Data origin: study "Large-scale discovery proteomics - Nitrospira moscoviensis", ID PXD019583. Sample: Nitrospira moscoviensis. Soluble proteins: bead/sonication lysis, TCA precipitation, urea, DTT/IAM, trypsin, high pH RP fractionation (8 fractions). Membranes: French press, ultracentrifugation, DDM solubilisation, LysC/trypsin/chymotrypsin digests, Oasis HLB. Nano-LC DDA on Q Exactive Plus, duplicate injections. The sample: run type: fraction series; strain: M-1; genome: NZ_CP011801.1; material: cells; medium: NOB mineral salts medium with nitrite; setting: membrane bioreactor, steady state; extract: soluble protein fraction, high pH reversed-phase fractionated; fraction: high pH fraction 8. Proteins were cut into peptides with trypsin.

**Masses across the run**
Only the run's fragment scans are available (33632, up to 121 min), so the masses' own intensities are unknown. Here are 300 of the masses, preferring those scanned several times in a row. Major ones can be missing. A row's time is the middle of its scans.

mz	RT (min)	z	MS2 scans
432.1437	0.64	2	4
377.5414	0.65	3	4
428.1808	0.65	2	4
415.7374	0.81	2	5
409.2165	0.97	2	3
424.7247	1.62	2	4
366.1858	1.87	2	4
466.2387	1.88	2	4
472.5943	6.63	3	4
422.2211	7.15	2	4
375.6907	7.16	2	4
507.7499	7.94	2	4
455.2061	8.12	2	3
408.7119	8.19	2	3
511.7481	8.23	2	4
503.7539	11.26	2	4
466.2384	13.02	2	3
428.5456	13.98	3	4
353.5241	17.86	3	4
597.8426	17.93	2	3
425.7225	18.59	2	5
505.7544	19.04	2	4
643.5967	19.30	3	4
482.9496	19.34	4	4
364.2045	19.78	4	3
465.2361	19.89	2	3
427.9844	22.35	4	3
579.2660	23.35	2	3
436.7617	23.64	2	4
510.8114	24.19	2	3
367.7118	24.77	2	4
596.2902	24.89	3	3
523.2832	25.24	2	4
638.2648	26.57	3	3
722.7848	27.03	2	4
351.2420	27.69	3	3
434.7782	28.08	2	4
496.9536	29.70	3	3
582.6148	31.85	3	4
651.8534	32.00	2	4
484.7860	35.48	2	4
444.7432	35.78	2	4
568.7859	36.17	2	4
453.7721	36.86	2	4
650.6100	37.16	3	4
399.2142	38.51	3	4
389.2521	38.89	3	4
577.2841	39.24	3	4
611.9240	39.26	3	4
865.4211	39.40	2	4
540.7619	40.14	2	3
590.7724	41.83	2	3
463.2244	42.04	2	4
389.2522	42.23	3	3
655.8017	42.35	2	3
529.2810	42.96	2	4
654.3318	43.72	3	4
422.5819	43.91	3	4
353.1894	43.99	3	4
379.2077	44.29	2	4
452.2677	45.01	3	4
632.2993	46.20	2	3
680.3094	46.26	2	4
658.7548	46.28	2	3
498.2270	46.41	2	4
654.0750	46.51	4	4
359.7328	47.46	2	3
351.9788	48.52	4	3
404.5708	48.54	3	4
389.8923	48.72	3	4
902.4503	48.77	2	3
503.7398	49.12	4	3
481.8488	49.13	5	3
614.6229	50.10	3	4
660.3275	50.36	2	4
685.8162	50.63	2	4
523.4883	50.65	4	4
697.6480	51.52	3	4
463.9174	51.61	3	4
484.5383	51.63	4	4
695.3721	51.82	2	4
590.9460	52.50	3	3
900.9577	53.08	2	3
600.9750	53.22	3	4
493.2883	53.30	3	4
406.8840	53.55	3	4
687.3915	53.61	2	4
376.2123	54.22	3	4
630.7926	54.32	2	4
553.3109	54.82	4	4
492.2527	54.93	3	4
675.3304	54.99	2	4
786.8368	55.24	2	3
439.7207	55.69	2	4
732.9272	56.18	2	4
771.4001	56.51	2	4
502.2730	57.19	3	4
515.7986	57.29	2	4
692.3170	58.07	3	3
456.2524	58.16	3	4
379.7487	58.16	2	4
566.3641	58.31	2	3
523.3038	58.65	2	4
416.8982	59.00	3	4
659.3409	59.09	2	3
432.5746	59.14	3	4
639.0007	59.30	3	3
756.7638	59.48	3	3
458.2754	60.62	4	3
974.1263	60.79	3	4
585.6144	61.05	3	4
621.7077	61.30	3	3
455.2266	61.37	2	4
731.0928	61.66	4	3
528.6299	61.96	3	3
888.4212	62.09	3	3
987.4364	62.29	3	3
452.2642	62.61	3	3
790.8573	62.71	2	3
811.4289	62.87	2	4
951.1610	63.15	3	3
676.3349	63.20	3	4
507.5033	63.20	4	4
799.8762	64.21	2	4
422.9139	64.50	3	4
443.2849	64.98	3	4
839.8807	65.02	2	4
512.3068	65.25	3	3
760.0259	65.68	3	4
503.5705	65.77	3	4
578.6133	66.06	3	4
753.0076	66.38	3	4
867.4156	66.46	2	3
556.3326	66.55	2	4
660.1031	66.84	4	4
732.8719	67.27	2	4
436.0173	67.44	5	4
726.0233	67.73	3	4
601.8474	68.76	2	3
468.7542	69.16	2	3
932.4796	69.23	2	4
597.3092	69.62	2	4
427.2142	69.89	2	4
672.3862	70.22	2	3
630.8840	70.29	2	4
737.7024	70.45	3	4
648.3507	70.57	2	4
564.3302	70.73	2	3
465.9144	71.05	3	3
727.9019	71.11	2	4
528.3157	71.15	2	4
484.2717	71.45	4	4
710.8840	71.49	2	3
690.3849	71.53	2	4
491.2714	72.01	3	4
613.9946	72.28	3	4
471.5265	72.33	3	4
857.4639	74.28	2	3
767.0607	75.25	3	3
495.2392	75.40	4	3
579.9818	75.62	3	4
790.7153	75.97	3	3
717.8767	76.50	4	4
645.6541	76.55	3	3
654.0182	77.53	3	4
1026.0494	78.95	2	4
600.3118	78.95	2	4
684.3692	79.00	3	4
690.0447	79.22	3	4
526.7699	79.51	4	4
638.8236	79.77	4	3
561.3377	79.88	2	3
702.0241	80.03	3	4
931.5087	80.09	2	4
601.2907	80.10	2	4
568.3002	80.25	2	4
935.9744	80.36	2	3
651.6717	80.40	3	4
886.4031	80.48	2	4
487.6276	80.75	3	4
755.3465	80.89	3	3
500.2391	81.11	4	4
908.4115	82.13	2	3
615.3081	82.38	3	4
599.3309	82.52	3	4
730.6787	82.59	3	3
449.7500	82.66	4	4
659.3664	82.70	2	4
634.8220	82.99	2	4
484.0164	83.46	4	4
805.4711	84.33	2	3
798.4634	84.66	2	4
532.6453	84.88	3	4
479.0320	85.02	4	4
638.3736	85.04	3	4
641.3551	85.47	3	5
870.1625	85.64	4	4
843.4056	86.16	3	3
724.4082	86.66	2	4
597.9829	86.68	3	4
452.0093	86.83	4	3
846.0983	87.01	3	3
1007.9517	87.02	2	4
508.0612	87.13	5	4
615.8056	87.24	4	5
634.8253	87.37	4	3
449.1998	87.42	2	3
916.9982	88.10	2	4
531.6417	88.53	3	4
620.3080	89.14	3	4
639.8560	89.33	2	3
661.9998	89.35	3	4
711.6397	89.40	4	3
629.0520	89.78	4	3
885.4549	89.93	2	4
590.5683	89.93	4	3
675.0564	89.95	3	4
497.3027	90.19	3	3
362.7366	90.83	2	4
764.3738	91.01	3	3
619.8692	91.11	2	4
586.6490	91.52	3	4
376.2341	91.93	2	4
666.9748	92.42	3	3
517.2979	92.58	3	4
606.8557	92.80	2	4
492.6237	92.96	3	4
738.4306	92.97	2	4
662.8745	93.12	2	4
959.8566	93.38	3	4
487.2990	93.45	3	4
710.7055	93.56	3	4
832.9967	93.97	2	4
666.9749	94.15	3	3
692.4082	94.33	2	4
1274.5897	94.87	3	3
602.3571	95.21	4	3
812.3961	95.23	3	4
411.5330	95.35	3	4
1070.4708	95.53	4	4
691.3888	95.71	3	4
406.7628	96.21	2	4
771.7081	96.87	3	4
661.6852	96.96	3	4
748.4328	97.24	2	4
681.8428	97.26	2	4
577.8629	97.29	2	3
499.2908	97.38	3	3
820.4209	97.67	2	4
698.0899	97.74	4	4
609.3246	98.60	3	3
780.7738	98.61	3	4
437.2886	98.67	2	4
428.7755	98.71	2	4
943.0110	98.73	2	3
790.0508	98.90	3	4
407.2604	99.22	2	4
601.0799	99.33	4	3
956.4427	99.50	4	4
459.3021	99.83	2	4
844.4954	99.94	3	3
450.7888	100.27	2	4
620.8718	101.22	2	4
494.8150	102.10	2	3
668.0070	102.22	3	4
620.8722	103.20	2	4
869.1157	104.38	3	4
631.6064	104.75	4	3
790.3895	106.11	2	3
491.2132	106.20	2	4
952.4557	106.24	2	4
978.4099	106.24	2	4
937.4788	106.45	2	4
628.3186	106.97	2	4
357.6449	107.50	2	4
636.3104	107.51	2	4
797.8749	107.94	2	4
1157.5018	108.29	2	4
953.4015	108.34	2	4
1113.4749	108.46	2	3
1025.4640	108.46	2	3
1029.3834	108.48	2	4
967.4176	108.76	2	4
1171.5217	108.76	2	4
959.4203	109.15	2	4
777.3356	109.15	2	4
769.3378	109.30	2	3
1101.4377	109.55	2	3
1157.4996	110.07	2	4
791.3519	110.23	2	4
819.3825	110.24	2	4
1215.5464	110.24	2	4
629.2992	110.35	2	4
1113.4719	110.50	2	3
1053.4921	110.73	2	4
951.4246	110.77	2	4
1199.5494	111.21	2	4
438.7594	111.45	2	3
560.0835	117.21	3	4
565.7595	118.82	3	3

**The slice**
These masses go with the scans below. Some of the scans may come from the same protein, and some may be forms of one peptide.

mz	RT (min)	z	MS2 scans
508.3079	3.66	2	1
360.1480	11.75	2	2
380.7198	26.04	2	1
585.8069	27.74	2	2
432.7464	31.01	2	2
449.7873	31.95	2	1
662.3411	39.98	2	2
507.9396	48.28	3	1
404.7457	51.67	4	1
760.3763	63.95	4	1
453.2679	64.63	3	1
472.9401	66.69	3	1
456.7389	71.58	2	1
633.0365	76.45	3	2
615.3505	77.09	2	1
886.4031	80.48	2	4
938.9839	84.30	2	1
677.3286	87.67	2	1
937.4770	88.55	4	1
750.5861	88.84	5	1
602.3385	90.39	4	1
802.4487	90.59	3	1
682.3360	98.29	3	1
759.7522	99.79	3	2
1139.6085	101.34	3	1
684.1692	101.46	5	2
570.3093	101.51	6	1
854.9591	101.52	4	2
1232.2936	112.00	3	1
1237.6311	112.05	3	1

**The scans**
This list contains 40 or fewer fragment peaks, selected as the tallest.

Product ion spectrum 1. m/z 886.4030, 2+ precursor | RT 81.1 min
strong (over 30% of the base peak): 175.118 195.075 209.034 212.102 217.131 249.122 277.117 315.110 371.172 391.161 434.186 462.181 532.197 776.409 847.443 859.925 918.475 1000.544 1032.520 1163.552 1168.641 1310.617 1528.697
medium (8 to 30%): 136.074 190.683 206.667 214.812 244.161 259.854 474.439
Fragment ions: 175.118: y1, 776.409: y7, 847.443: y8, 918.475: y9, 1032.520: y10, 1163.552: y11, 1310.617: y12, 462.181: b4, 217.131: a2, 434.186: a4, 315.110: int PGC[Carbamidomethyl]
Shortlist:
#1 FPGC[Carbamidomethyl]FMNAAGALC[Carbamidomethyl]VTR - highly likely

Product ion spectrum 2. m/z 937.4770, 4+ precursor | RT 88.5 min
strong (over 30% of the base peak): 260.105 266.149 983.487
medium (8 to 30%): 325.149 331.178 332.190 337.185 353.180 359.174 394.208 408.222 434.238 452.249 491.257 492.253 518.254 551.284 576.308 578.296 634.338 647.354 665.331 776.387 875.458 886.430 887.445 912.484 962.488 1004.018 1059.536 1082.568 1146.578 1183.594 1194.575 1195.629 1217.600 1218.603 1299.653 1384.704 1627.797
Fragment ions: 576.308: y5, 886.430: y7, 983.487: y8, 492.253: y8(2+), 1082.568: y9, 1195.629: y10, 260.105: b3, 359.174: b4, 776.387: b17(2+), 1004.018: y19-NH3(2+), 1217.600: b27-NH3(2+), 331.178: a4
Shortlist:
#1 MAGVGGQGVVTGSHILSTAVINAGGESTIVPFYGSEKR - about even

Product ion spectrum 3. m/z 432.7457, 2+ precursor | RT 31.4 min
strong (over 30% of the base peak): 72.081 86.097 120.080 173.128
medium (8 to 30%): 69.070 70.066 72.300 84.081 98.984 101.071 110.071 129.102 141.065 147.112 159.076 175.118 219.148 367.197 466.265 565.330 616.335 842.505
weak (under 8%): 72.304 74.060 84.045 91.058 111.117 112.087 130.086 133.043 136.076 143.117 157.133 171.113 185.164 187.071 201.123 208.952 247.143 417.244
Fragment ions: 147.112: y1, 367.197: y3, 466.265: y4, 565.330: y5, 187.071: b2, 129.102: y1-H2O, 130.086: y1-NH3, 159.076: a2, 72.081: V immonium, 84.081: K-NH3 immonium, 86.097: L/I immonium, 136.076: Y immonium
Shortlist:
#1 ADIVVGYK - highly likely

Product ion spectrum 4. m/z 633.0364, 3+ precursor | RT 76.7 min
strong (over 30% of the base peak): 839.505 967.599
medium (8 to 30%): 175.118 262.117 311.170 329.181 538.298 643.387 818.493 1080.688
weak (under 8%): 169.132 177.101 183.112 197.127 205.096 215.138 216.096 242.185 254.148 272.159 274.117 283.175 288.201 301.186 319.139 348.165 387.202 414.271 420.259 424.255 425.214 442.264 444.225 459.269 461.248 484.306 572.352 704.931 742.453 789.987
Fragment ions: 175.118: y1, 459.269: y4, 572.352: y5, 643.387: y6, 742.453: y7, 839.505: y8, 420.259: y8(2+), 967.599: y9, 484.306: y9(2+), 1080.688: y10, 704.931: y14(2+), 789.987: y16(2+), 818.493: y17(2+), 262.117: b3, 319.139: b4, 169.132: int PV-CO, 177.101: int GF-CO, 197.127: int PV, 205.096: int GF, 215.138: int TL, 216.096: int GGT, 242.185: int IK, 254.148: int GTL-H2O, 272.159: int GTL, 329.181: int LGGT
Shortlist:
#1 GGFGGLGGTLIKPVALANVR - almost certain

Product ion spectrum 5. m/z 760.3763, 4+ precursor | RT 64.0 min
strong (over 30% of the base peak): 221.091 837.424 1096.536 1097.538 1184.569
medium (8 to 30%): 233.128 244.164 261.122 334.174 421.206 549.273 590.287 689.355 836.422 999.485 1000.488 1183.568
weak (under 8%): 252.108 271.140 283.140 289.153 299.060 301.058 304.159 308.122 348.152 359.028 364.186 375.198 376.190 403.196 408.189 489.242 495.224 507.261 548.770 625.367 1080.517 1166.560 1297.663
Fragment ions: nothing assigned
Shortlist: unknown
Part of the spectrum fits: GYISPYFVTNAER (2+, m/z 758.87): 221.091: b2, 304.159: y2, 334.174: b3, 375.198: y3, 421.206: b4, 489.242: y4, 590.287: y5, 689.355: y6, 836.422: y7, 999.485: y8, 1096.536: y9, 1183.568: y10

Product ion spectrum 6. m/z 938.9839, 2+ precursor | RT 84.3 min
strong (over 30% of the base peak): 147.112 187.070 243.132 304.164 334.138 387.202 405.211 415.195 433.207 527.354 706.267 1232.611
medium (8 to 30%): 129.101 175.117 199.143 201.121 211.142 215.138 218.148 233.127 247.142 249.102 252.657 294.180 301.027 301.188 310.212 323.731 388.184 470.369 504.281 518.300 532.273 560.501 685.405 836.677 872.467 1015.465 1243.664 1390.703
Fragment ions: 147.112: y1, 218.148: y2, 527.354: y5, 1232.611: y11, 187.070: b2, 334.138: b3, 433.207: b4, 532.273: b5, 129.101: y1-H2O, 201.121: y2-NH3, 415.195: b4-H2O, 405.211: a4, 504.281: a5, 199.143: int VV, 211.142: int LP, 247.142: int FV, 304.164: int GFV, 310.212: int VLP, 706.267: int PYTNDD
Shortlist:
#1 EGFVVLPYTNDDPIVAK - almost certain

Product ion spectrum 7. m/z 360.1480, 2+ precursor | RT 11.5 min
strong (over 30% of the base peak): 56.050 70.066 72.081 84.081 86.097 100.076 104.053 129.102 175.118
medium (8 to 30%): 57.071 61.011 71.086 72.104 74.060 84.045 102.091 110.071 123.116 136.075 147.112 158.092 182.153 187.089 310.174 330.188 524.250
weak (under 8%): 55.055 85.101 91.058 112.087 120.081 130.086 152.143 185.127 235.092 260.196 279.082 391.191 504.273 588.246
Fragment ions: nothing assigned
Shortlist: unassigned

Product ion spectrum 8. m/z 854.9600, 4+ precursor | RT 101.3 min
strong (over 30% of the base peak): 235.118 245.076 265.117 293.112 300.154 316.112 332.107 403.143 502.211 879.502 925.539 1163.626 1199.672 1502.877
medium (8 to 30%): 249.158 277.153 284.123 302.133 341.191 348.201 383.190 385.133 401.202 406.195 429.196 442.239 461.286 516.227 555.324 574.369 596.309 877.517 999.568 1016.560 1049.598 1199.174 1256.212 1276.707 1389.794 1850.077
Fragment ions: 341.191: y3, 442.239: y4, 555.324: y5, 879.502: y8, 1016.560: y9, 1163.626: y10, 1276.707: y11, 1389.794: y12, 1502.877: y13, 1850.077: y16, 925.539: y16(2+), 1049.598: y18(2+), 1199.174: y21(2+), 302.133: b3, 502.211: b5, 284.123: b3-H2O, 235.118: int PH, 245.076: int DE, 249.158: int IY-CO, 265.117: int YE-CO, 277.153: int IY, 293.112: int YE, 300.154: int EIG, 316.112: int DEA, 332.107: int SDE, 348.201: int PHI, 401.202: int GEIT, 403.143: int SDEA, 406.195: int IYE, 429.196: int DEAI, 461.286: int PHII, 574.369: int PHIII, 1199.672: y21(2+) iso1
Shortlist:
#1 VSDEAIYEIGEITFPHIIIIFHPQVITHGK - highly likely

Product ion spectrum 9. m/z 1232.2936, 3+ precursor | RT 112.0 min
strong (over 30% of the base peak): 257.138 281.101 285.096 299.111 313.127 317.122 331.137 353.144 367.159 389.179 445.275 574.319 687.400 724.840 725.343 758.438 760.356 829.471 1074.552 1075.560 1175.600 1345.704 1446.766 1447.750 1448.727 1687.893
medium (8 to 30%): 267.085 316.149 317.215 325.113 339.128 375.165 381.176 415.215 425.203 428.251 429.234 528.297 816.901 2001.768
Fragment ions: 317.215: y3, 445.275: y4, 574.319: y5, 687.400: y6, 758.438: y7, 829.471: y8, 1074.552: y10, 1175.600: y11, 1345.704: y13, 1446.766: y14, 1687.893: y17, 429.234: b4, 528.297: b5, 428.251: y4-NH3, 316.149: int SLD, 375.165: int VSGM, 415.215: int SLDV, 1075.560: y10 iso1
Shortlist:
#1 ISLDVSGMDLATNMALMGAIGAITGLTNMAALEQAVK selected as M+3 - highly likely

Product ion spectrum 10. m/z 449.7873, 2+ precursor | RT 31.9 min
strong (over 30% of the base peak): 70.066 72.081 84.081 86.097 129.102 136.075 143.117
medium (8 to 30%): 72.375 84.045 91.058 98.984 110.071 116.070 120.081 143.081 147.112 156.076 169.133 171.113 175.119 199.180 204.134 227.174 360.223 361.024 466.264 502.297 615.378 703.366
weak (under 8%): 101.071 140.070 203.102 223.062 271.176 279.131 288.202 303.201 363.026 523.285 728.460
Fragment ions: 147.112: y1, 204.134: y2, 303.201: y3, 360.223: y4, 502.297: y6, 615.378: y7, 728.460: y8, 171.113: b2, 129.102: y1-H2O, 143.117: a2, 143.081: int AA, 199.180: int IL-CO, 227.174: int IL, 72.081: V immonium, 84.081: K-NH3 immonium, 86.097: L/I immonium
Shortlist:
#1 AVILAAGVGK - almost certain

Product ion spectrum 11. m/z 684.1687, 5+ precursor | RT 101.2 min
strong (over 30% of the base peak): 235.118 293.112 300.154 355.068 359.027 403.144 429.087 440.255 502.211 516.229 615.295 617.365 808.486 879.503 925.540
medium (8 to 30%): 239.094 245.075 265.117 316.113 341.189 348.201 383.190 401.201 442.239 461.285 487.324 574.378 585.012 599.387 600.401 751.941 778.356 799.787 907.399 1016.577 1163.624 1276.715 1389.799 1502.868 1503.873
Same neutral mass as scan 8, at another charge and at about the same time. The peaks in common include that scan's y4, y8, y9, y10, y11, y12, y13 and y16(2+).
Fragment ions: 341.189: y3, 442.239: y4, 879.503: y8, 440.255: y8(2+), 1016.577: y9, 1163.624: y10, 1276.715: y11, 1389.799: y12, 1502.868: y13, 751.941: y13(2+), 808.486: y14(2+), 585.012: y15(3+), 925.540: y16(2+), 617.365: y16(3+), 799.787: y21(3+), 502.211: b5, 615.295: b6, 778.356: b7, 907.399: b8, 235.118: int PH, 245.075: int DE, 265.117: int YE-CO, 293.112: int YE, 300.154: int EIG, 316.113: int DEA, 348.201: int PHI, 401.201: int GEIT, 403.144: int SDEA, 461.285: int PHII, 487.324: int IIIF, 1503.873: y13 iso1
Shortlist:
#1 VSDEAIYEIGEITFPHIIIIFHPQVITHGK - almost certain

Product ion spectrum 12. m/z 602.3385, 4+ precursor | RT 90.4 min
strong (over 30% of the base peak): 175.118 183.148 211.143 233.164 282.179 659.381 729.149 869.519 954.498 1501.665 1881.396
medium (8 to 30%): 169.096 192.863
Fragment ions: 175.118: y1, 659.381: y7, 869.519: y9, 954.498: b9, 282.179: int PLA
Shortlist:
#1 KLVDIGC[Carbamidomethyl]PAVMPLAAPIGSGLGIR selected as M+1 - about even

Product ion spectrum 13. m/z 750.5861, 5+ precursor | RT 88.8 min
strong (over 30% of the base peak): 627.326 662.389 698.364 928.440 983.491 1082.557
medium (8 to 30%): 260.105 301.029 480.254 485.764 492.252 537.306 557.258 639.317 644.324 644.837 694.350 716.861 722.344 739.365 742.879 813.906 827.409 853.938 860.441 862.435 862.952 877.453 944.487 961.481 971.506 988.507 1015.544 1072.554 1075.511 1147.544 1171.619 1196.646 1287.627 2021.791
Fragment ions: 739.365: y6, 983.491: y8, 492.252: y8(2+), 1082.557: y9, 813.906: y15(2+), 698.364: y35(5+), 260.105: b3, 862.435: b19(2+), 722.344: y6-NH3
Shortlist:
#1 MAGVGGQGVVTGSHILSTAVINAGGESTIVPFYGSEKR selected as M+2 - about even

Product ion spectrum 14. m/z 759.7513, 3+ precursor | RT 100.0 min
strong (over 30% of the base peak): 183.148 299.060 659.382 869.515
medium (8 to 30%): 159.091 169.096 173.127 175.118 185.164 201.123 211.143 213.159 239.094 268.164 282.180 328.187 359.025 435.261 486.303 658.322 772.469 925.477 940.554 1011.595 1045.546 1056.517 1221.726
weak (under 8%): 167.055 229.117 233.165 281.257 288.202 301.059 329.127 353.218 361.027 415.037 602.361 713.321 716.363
Fragment ions: 175.118: y1, 288.202: y2, 602.361: y6, 659.382: y7, 772.469: y8, 869.515: y9, 435.261: y9(2+), 940.554: y10, 1011.595: y11, 1221.726: y13, 213.159: b2, 328.187: b3, 658.322: b6, 925.477: b9, 1056.517: b10, 185.164: a2, 169.096: int PA, 183.148: int PL-CO, 201.123: int DI-CO, 211.143: int PL, 229.117: int DI, 268.164: int PAV, 282.180: int PLA, 329.127: int C[Carbamidomethyl]PA, 353.218: int PLAA
Shortlist:
#1 LVDIGC[Carbamidomethyl]PAVMPLAAPIGSGLGIR - almost certain

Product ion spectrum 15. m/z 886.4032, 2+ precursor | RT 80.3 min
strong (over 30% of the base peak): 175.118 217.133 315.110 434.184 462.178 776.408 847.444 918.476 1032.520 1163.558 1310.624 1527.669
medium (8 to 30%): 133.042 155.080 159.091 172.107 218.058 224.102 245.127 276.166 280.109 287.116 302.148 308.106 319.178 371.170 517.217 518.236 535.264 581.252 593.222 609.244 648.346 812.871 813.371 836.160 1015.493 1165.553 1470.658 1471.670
Same precursor as scan 1. Recurring here: scan 1's b4, y1, y7, y8, y9, y10, y11 and y12.
Fragment ions: 175.118: y1, 276.166: y2, 535.264: y4, 648.346: y5, 776.408: y7, 847.444: y8, 918.476: y9, 1032.520: y10, 1163.558: y11, 1310.624: y12, 1470.658: y13, 1527.669: y14, 812.871: y15(2+), 245.127: b2, 302.148: b3, 462.178: b4, 609.244: b5, 518.236: y4-NH3, 1015.493: y10-NH3, 217.133: a2, 434.184: a4, 581.252: a5, 155.080: int PG, 218.058: int GC[Carbamidomethyl], 280.109: int C[Carbamidomethyl]F-CO, 308.106: int C[Carbamidomethyl]F, 315.110: int PGC[Carbamidomethyl], 593.222: int PGC[Carbamidomethyl]FM, 133.042: C(cam) immonium, 813.371: y15(2+) iso1, 1471.670: y13 iso1
Shortlist:
#1 FPGC[Carbamidomethyl]FMNAAGALC[Carbamidomethyl]VTR - almost certain

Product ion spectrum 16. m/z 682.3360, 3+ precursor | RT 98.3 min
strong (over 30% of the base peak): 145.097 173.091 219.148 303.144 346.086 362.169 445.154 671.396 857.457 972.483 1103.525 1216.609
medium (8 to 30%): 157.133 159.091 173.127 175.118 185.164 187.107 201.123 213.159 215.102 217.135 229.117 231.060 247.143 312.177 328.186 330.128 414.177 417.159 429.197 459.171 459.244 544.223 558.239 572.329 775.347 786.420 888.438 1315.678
Fragment ions: 175.118: y1, 312.177: y2, 459.244: y3, 572.329: y4, 671.396: y5, 786.420: y6, 857.457: y7, 972.483: y8, 1103.525: y9, 1216.609: y10, 1315.678: y11, 173.091: b2, 145.097: a2, 185.164: int VI-CO, 187.107: int DV-CO, 201.123: int LD-CO, 213.159: int VI, 215.102: int DV, 229.117: int LD, 231.060: int DD, 328.186: int DVL, 330.128: int DDV, 346.086: int DDD, 429.197: int DDVV, 445.154: int DDDV, 459.171: int LDDD
Shortlist:
#1 TALDDDVVIMDADVLFHR - almost certain

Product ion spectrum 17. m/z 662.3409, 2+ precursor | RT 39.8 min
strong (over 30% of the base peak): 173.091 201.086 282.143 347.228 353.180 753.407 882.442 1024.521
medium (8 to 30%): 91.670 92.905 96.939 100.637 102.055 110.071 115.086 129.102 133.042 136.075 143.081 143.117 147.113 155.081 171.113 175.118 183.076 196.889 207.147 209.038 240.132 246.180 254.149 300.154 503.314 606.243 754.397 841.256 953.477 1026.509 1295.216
Fragment ions: 147.113: y1, 246.180: y2, 347.228: y3, 503.314: y5, 753.407: y7, 882.442: y8, 953.477: y9, 1024.521: y10, 201.086: b2, 300.154: b3, 129.102: y1-H2O, 183.076: b2-H2O, 282.143: b3-H2O, 353.180: b4-H2O, 102.055: a1, 173.091: a2, 115.086: int AA-CO, 143.081: int AA, 143.117: int AV-CO, 171.113: int AV, 136.075: Y immonium
Shortlist:
#1 EAVAAESYGVTVK - almost certain

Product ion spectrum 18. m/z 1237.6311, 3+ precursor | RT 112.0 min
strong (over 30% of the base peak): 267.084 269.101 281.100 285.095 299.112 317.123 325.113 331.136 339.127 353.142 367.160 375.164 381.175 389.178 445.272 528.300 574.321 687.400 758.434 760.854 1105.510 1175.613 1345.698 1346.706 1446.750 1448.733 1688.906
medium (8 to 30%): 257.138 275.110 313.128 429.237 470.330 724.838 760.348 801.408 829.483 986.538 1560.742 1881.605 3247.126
Fragment ions: 445.272: y4, 574.321: y5, 687.400: y6, 758.434: y7, 829.483: y8, 1175.613: y11, 1345.698: y13, 1446.750: y14, 429.237: b4, 528.300: b5, 1346.706: y13 iso1
Shortlist:
#1 ISLDVSGMDLATNMALM[Oxidation]GAIGAITGLTNMAALEQAVK selected as M+3 - highly likely

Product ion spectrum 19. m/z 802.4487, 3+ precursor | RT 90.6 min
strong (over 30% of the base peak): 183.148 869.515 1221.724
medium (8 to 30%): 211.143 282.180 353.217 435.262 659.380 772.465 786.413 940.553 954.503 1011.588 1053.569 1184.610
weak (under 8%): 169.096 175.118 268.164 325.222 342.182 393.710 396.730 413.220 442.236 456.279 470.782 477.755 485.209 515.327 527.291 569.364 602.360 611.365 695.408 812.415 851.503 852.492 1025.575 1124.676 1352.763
Compared with scan 14, the neutral mass is about 128.09 Da heavier. Recurring here: that scan's y6, y7, y8, y9, y9(2+), y10, y11 and y13. Moved by the same mass: scan 14's b3 to 456.279 (b4 here), b6 to 786.413 (b7 here), b9 to 1053.569 (b10 here), b10 to 1184.610 (b11 here).
Fragment ions: 175.118: y1, 515.327: y5, 602.360: y6, 659.380: y7, 772.465: y8, 869.515: y9, 435.262: y9(2+), 940.553: y10, 470.782: y10(2+), 1011.588: y11, 1124.676: y12, 1221.724: y13, 611.365: y13(2+), 1352.763: y14, 456.279: b4, 569.364: b5, 786.413: b7, 393.710: b7(2+), 442.236: b8(2+), 954.503: b9, 477.755: b9(2+), 1053.569: b10, 527.291: b10(2+), 1184.610: b11, 851.503: y9-H2O, 852.492: y9-NH3, 1025.575: a10, 169.096: int PA, 183.148: int PL-CO, 211.143: int PL, 268.164: int PAV, 282.180: int PLA, 342.182: int MPL, 353.217: int PLAA, 413.220: int MPLA
Shortlist:
#1 KLVDIGC[Carbamidomethyl]PAVMPLAAPIGSGLGIR - almost certain

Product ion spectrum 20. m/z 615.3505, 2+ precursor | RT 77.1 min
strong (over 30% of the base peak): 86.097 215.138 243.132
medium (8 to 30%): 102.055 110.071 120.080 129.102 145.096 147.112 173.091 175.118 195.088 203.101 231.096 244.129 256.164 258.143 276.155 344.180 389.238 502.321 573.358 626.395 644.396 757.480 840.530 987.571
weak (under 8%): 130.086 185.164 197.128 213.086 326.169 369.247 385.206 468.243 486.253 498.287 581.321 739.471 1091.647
Fragment ions: 147.112: y1, 276.155: y2, 389.238: y3, 502.321: y4, 573.358: y5, 644.396: y6, 757.480: y7, 987.571: y9, 243.132: b2, 344.180: b3, 129.102: y1-H2O, 130.086: y1-NH3, 258.143: y2-H2O, 739.471: y7-H2O, 326.169: b3-H2O, 215.138: a2, 203.101: int ET-CO, 213.086: int ET-H2O, 231.096: int ET, 256.164: int LAA, 369.247: int LAAL, 385.206: int ELAA, 86.097: L/I immonium, 102.055: E immonium
Shortlist:
#1 LETELAALLEK - almost certain

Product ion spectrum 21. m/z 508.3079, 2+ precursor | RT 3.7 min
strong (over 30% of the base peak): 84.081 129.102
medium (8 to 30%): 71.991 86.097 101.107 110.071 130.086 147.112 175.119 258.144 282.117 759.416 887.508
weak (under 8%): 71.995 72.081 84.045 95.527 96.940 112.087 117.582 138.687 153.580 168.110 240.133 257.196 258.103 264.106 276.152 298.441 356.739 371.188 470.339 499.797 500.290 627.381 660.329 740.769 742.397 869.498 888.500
Fragment ions: 147.112: y1, 276.152: y2, 759.416: y6, 887.508: y7, 257.196: b2, 627.381: b5, 869.498: b7, 129.102: y1-H2O, 130.086: y1-NH3, 258.144: y2-H2O, 742.397: y6-NH3, 101.107: a1, 499.797: parent-NH3(2+), 371.188: int QEL, 84.045: E-H2O immonium, 84.081: K-NH3 immonium, 86.097: L/I immonium
Shortlist:
#1 KKQELIEK - almost certain

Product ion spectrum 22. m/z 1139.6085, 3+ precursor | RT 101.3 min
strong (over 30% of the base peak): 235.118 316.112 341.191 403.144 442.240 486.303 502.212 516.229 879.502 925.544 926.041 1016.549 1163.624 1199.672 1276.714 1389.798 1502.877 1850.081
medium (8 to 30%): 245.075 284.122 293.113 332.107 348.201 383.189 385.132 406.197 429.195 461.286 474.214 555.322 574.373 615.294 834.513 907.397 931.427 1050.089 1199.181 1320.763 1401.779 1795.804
Same neutral mass as scan 11, in a different charge state and at about the same time. Recurring here: that scan's y3, y4, y8, y10, y11, y12, y13 and y16(2+).
Fragment ions: 341.191: y3, 442.240: y4, 555.322: y5, 879.502: y8, 1016.549: y9, 1163.624: y10, 1276.714: y11, 1389.798: y12, 1502.877: y13, 1850.081: y16, 925.544: y16(2+), 1199.181: y21(2+), 1401.779: y24(2+), 502.212: b5, 615.294: b6, 907.397: b8, 284.122: b3-H2O, 235.118: int PH, 245.075: int DE, 293.113: int YE, 316.112: int DEA, 332.107: int SDE, 348.201: int PHI, 403.144: int SDEA, 406.197: int IYE, 429.195: int DEAI, 461.286: int PHII, 574.373: int PHIII, 926.041: y16(2+) iso1, 1199.672: y21(2+) iso1
Shortlist:
#1 VSDEAIYEIGEITFPHIIIIFHPQVITHGK - highly likely

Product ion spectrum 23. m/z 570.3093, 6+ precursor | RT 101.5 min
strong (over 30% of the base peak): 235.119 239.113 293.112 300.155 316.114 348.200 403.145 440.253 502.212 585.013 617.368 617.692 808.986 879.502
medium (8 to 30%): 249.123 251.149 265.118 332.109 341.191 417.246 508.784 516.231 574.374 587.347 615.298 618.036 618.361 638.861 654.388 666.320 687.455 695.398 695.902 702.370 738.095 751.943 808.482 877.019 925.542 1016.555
Same neutral mass as scan 8, in a different charge state and at about the same time. The peaks in common include scan 8's b5, y3, y8, y9 and y16(2+).
Fragment ions: 341.191: y3, 654.388: y6, 879.502: y8, 440.253: y8(2+), 1016.555: y9, 508.784: y9(2+), 638.861: y11(2+), 695.398: y12(2+), 751.943: y13(2+), 808.482: y14(2+), 877.019: y15(2+), 585.013: y15(3+), 925.542: y16(2+), 617.368: y16(3+), 502.212: b5, 615.298: b6, 235.119: int PH, 239.113: int TH, 249.123: int TF, 251.149: int HI, 265.118: int YE-CO, 293.112: int YE, 300.155: int EIG, 316.114: int DEA, 332.109: int SDE, 348.200: int PHI, 403.145: int SDEA, 574.374: int PHIII, 687.455: int PHIIII, 695.902: y12(2+) iso1, 808.986: y14(2+) iso1
Shortlist:
#1 VSDEAIYEIGEITFPHIIIIFHPQVITHGK - highly likely

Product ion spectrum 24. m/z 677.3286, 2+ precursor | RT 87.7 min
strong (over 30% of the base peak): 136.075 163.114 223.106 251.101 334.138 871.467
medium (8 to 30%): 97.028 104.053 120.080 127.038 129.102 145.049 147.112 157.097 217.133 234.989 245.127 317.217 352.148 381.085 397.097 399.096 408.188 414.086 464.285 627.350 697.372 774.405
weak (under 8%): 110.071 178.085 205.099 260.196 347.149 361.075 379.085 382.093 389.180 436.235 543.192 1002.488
Fragment ions: 147.112: y1, 260.196: y2, 317.217: y3, 464.285: y4, 627.350: y5, 871.467: y7, 436.235: y7(2+), 251.101: b2, 352.148: b3, 129.102: y1-H2O, 334.138: b3-H2O, 223.106: a2, 217.133: int PF-CO, 245.127: int PF, 408.188: int PFY, 104.053: M immonium, 120.080: F immonium, 136.075: Y immonium
Shortlist:
#1 SYTMPFYFGLK - almost certain

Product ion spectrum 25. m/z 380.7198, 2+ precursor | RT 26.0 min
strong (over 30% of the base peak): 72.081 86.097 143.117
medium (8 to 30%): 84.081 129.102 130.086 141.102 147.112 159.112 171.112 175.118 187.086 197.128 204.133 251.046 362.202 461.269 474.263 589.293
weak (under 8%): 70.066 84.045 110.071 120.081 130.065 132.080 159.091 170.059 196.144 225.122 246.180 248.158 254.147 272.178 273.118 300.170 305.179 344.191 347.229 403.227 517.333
Fragment ions: 147.112: y1, 204.133: y2, 305.179: y3, 362.202: y4, 461.269: y5, 300.170: b2, 129.102: y1-H2O, 130.086: y1-NH3, 344.191: y4-H2O, 272.178: a2, 72.081: V immonium, 84.081: K-NH3 immonium, 86.097: L/I immonium, 159.091: W immonium
Shortlist:
#1 LWVGTGK - almost certain

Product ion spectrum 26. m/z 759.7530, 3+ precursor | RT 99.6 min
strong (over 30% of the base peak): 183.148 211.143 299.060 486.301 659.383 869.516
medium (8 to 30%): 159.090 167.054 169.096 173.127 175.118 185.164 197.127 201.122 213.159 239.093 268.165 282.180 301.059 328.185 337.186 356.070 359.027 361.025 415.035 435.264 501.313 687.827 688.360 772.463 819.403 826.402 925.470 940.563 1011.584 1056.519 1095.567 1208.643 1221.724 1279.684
Same precursor as scan 14 and at about the same time. Shared peaks include that scan's y1, y7, y8, y9, y9(2+), y10, y11 and y13.
Fragment ions: 175.118: y1, 659.383: y7, 772.463: y8, 869.516: y9, 435.264: y9(2+), 940.563: y10, 1011.584: y11, 1221.724: y13, 213.159: b2, 328.185: b3, 826.402: b8, 925.470: b9, 1056.519: b10, 185.164: a2, 268.165: int PAV, 282.180: int PLA
Shortlist:
#1 LVDIGC[Carbamidomethyl]PAVMPLAAPIGSGLGIR - almost certain

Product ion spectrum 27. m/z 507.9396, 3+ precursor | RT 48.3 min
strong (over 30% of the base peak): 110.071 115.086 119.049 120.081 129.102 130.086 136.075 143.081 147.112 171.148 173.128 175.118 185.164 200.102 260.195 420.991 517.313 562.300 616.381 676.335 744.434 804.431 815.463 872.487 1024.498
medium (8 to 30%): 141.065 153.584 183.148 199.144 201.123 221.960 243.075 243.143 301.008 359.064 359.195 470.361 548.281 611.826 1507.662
Fragment ions: 175.118: y1, 548.281: y4, 676.335: y5, 804.431: y6, 1024.498: y8, 562.300: y9(2+), 611.826: y10(2+), 136.075: Y immonium
Shortlist:
#1 ADIVVGYKQEMIR - almost certain

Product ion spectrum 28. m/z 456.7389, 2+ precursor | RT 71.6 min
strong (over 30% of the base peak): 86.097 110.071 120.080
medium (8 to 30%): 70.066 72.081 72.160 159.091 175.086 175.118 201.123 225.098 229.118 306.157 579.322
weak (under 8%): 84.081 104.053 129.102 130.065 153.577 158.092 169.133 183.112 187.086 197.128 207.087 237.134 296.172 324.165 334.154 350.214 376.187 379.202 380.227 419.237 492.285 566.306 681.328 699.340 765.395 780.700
Fragment ions: 175.118: y1, 379.202: y3, 492.285: y4, 579.322: y5, 765.395: y6, 334.154: b2, 158.092: y1-NH3, 306.157: a2, 183.112: int SL-H2O, 201.123: int SL, 86.097: L/I immonium, 120.080: F immonium, 159.091: W immonium
Shortlist:
#1 FWSLGFR - almost certain

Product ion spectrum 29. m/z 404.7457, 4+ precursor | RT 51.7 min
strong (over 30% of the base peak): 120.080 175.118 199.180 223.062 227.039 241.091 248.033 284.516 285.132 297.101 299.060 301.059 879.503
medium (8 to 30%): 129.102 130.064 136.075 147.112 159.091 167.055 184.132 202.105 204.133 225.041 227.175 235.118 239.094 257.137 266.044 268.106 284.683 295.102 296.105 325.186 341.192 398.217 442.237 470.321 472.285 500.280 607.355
Against scan 22, the neutral mass is about 1800.85 Da lighter. Recurring here: scan 22's y3, y4 and y8.
Fragment ions: 147.112: y1, 204.133: y2, 341.192: y3, 442.237: y4, 879.503: y8, 227.175: b2, 129.102: y1-H2O, 199.180: a2, 325.186: int PQV, 398.217: int IFH, 120.080: F immonium
Shortlist:
#1 IIIIFHPQVITHGK - highly likely

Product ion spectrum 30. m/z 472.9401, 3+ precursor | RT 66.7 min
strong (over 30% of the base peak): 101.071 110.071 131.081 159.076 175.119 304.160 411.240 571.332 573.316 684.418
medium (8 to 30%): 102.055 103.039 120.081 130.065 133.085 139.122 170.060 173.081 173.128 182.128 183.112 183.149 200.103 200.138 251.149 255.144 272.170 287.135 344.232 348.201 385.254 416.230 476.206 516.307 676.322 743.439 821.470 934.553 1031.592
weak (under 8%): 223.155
Fragment ions: 175.119: y1, 272.170: y2, 385.254: y3, 571.332: y4, 684.418: y5, 821.470: y6, 411.240: y6(2+), 934.553: y7, 1031.592: y8, 516.307: y8(2+), 159.076: b2, 287.135: b3, 573.316: b10(2+), 255.144: y2-NH3, 131.081: a2, 200.103: int AQ, 223.155: int LH-CO, 251.149: int LH, 348.201: int PLH, 101.071: Q immonium, 110.071: H immonium
Shortlist:
#1 SAQVPLHLWLPR - almost certain

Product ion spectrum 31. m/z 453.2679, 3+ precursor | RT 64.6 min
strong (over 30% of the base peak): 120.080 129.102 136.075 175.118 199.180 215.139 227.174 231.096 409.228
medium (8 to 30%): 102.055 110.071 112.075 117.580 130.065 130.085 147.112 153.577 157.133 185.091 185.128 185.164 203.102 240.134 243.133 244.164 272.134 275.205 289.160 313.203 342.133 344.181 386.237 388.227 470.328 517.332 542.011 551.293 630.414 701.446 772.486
Compared with scan 20, this peptide measures about 128.10 Da heavier. The peaks in common include scan 20's b2, b3 and y1. Moved by the same mass: scan 20's y3 to 517.332 (y4 here), y4 to 630.414 (y5 here), y5 to 701.446 (y6 here), y6 to 772.486 (y7 here).
Fragment ions: 147.112: y1, 275.205: y2, 517.332: y4, 630.414: y5, 701.446: y6, 772.486: y7, 243.133: b2, 344.181: b3, 129.102: y1-H2O, 130.085: y1-NH3, 386.237: y3-H2O, 215.139: a2, 102.055: E immonium
Shortlist:
#1 LETELAALLEKK - almost certain

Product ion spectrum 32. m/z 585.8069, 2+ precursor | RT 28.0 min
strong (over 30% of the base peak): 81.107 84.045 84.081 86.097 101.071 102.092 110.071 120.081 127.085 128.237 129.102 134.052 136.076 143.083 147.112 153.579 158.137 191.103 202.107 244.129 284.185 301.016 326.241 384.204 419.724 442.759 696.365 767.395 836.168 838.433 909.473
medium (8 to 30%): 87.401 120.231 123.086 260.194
Fragment ions: 191.103: y2, 696.365: b6, 767.395: b7, 384.204: b7(2+), 838.433: b8, 419.724: b8(2+), 909.473: b9, 244.129: y3-H2O, 84.045: E-H2O immonium
Shortlist:
#1 RVDEPVAAAATA - highly likely

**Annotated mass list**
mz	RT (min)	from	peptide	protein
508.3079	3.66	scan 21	KKQELIEK	forC
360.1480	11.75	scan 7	unknown	-
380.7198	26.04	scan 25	LWVGTGK	thiG
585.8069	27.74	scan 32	RVDEPVAAAATA	forC
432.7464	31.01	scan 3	ADIVVGYK	Putative Sugar nucleotidyltransferase (A0A0K2G7Y4)
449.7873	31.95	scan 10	AVILAAGVGK	Putative Sugar nucleotidyltransferase (A0A0K2G7Y4)
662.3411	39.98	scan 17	EAVAAESYGVTVK	Putative Sugar nucleotidyltransferase (A0A0K2G7Y4)
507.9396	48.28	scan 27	ADIVVGYKQEMIR	Putative Sugar nucleotidyltransferase (A0A0K2G7Y4)
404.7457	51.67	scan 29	IIIIFHPQVITHGK	forC
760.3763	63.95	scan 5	unknown	-
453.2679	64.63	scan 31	LETELAALLEKK	pyrD
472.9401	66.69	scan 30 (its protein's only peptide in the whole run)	SAQVPLHLWLPR	Putative NADH-quinone oxidoreductase, subunit L (A0A0K2GKR9) (rests on one peptide)
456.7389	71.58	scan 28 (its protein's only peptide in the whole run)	FWSLGFR	Uncharacterized protein (A0A0K2GBH2) (rests on one peptide)
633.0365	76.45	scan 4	GGFGGLGGTLIKPVALANVR	pyrD
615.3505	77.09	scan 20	LETELAALLEK	pyrD
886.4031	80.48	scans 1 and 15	FPGC[Carbamidomethyl]FMNAAGALC[Carbamidomethyl]VTR	pyrD
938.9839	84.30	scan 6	EGFVVLPYTNDDPIVAK	thiG
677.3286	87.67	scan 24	SYTMPFYFGLK	forC
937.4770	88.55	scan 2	MAGVGGQGVVTGSHILSTAVINAGGESTIVPFYGSEKR (uncertain)	forC, if the peptide is right
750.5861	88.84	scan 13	MAGVGGQGVVTGSHILSTAVINAGGESTIVPFYGSEKR selected as M+2 (uncertain)	forC, if the peptide is right
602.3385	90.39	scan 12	KLVDIGC[Carbamidomethyl]PAVMPLAAPIGSGLGIR selected as M+1 (uncertain)	thiG, if the peptide is right
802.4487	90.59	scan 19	KLVDIGC[Carbamidomethyl]PAVMPLAAPIGSGLGIR	thiG
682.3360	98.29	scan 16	TALDDDVVIMDADVLFHR	Putative Sugar nucleotidyltransferase (A0A0K2G7Y4)
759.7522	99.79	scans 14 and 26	LVDIGC[Carbamidomethyl]PAVMPLAAPIGSGLGIR	thiG
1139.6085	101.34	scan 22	VSDEAIYEIGEITFPHIIIIFHPQVITHGK	forC
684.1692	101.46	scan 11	VSDEAIYEIGEITFPHIIIIFHPQVITHGK	forC
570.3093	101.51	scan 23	VSDEAIYEIGEITFPHIIIIFHPQVITHGK	forC
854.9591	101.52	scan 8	VSDEAIYEIGEITFPHIIIIFHPQVITHGK	forC
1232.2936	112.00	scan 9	ISLDVSGMDLATNMALMGAIGAITGLTNMAALEQAVK selected as M+3	forC
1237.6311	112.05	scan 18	ISLDVSGMDLATNMALM[Oxidation]GAIGAITGLTNMAALEQAVK selected as M+3	forC

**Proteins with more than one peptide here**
- Scans 1, 4, 15, 20 and 31: 4 peptides of Dihydroorotate dehydrogenase (pyrD, A0A0K2G972). These scans cover residues 13-28, 212-231 and 283-294 of its 309 residues.
- Scans 3, 10, 16, 17 and 27: 5 peptides of Putative Sugar nucleotidyltransferase (NITMOv2_0604, A0A0K2G7Y4). These scans cover residues 3-12, 49-74 and 94-111 of its 239 residues.
- Scans 6, 14, 19, 25 and 26: 4 peptides of Thiazole synthase (thiG, A0A0K2GH65). These scans cover residues 17-23 and 127-167 of its 257 residues. Scan 12 may belong here too.
- Scans 8, 9, 11, 18, 21, 22, 23, 24, 29 and 32: 6 peptides of 2-oxoglutarate:ferredoxin oxidoreductase, gamma subunit (forC, A0A0K2G856). These scans cover residues 56-96, 134-170, 197-204 and 228-239 of its 239 residues. Scans 2 and 13 may belong here too.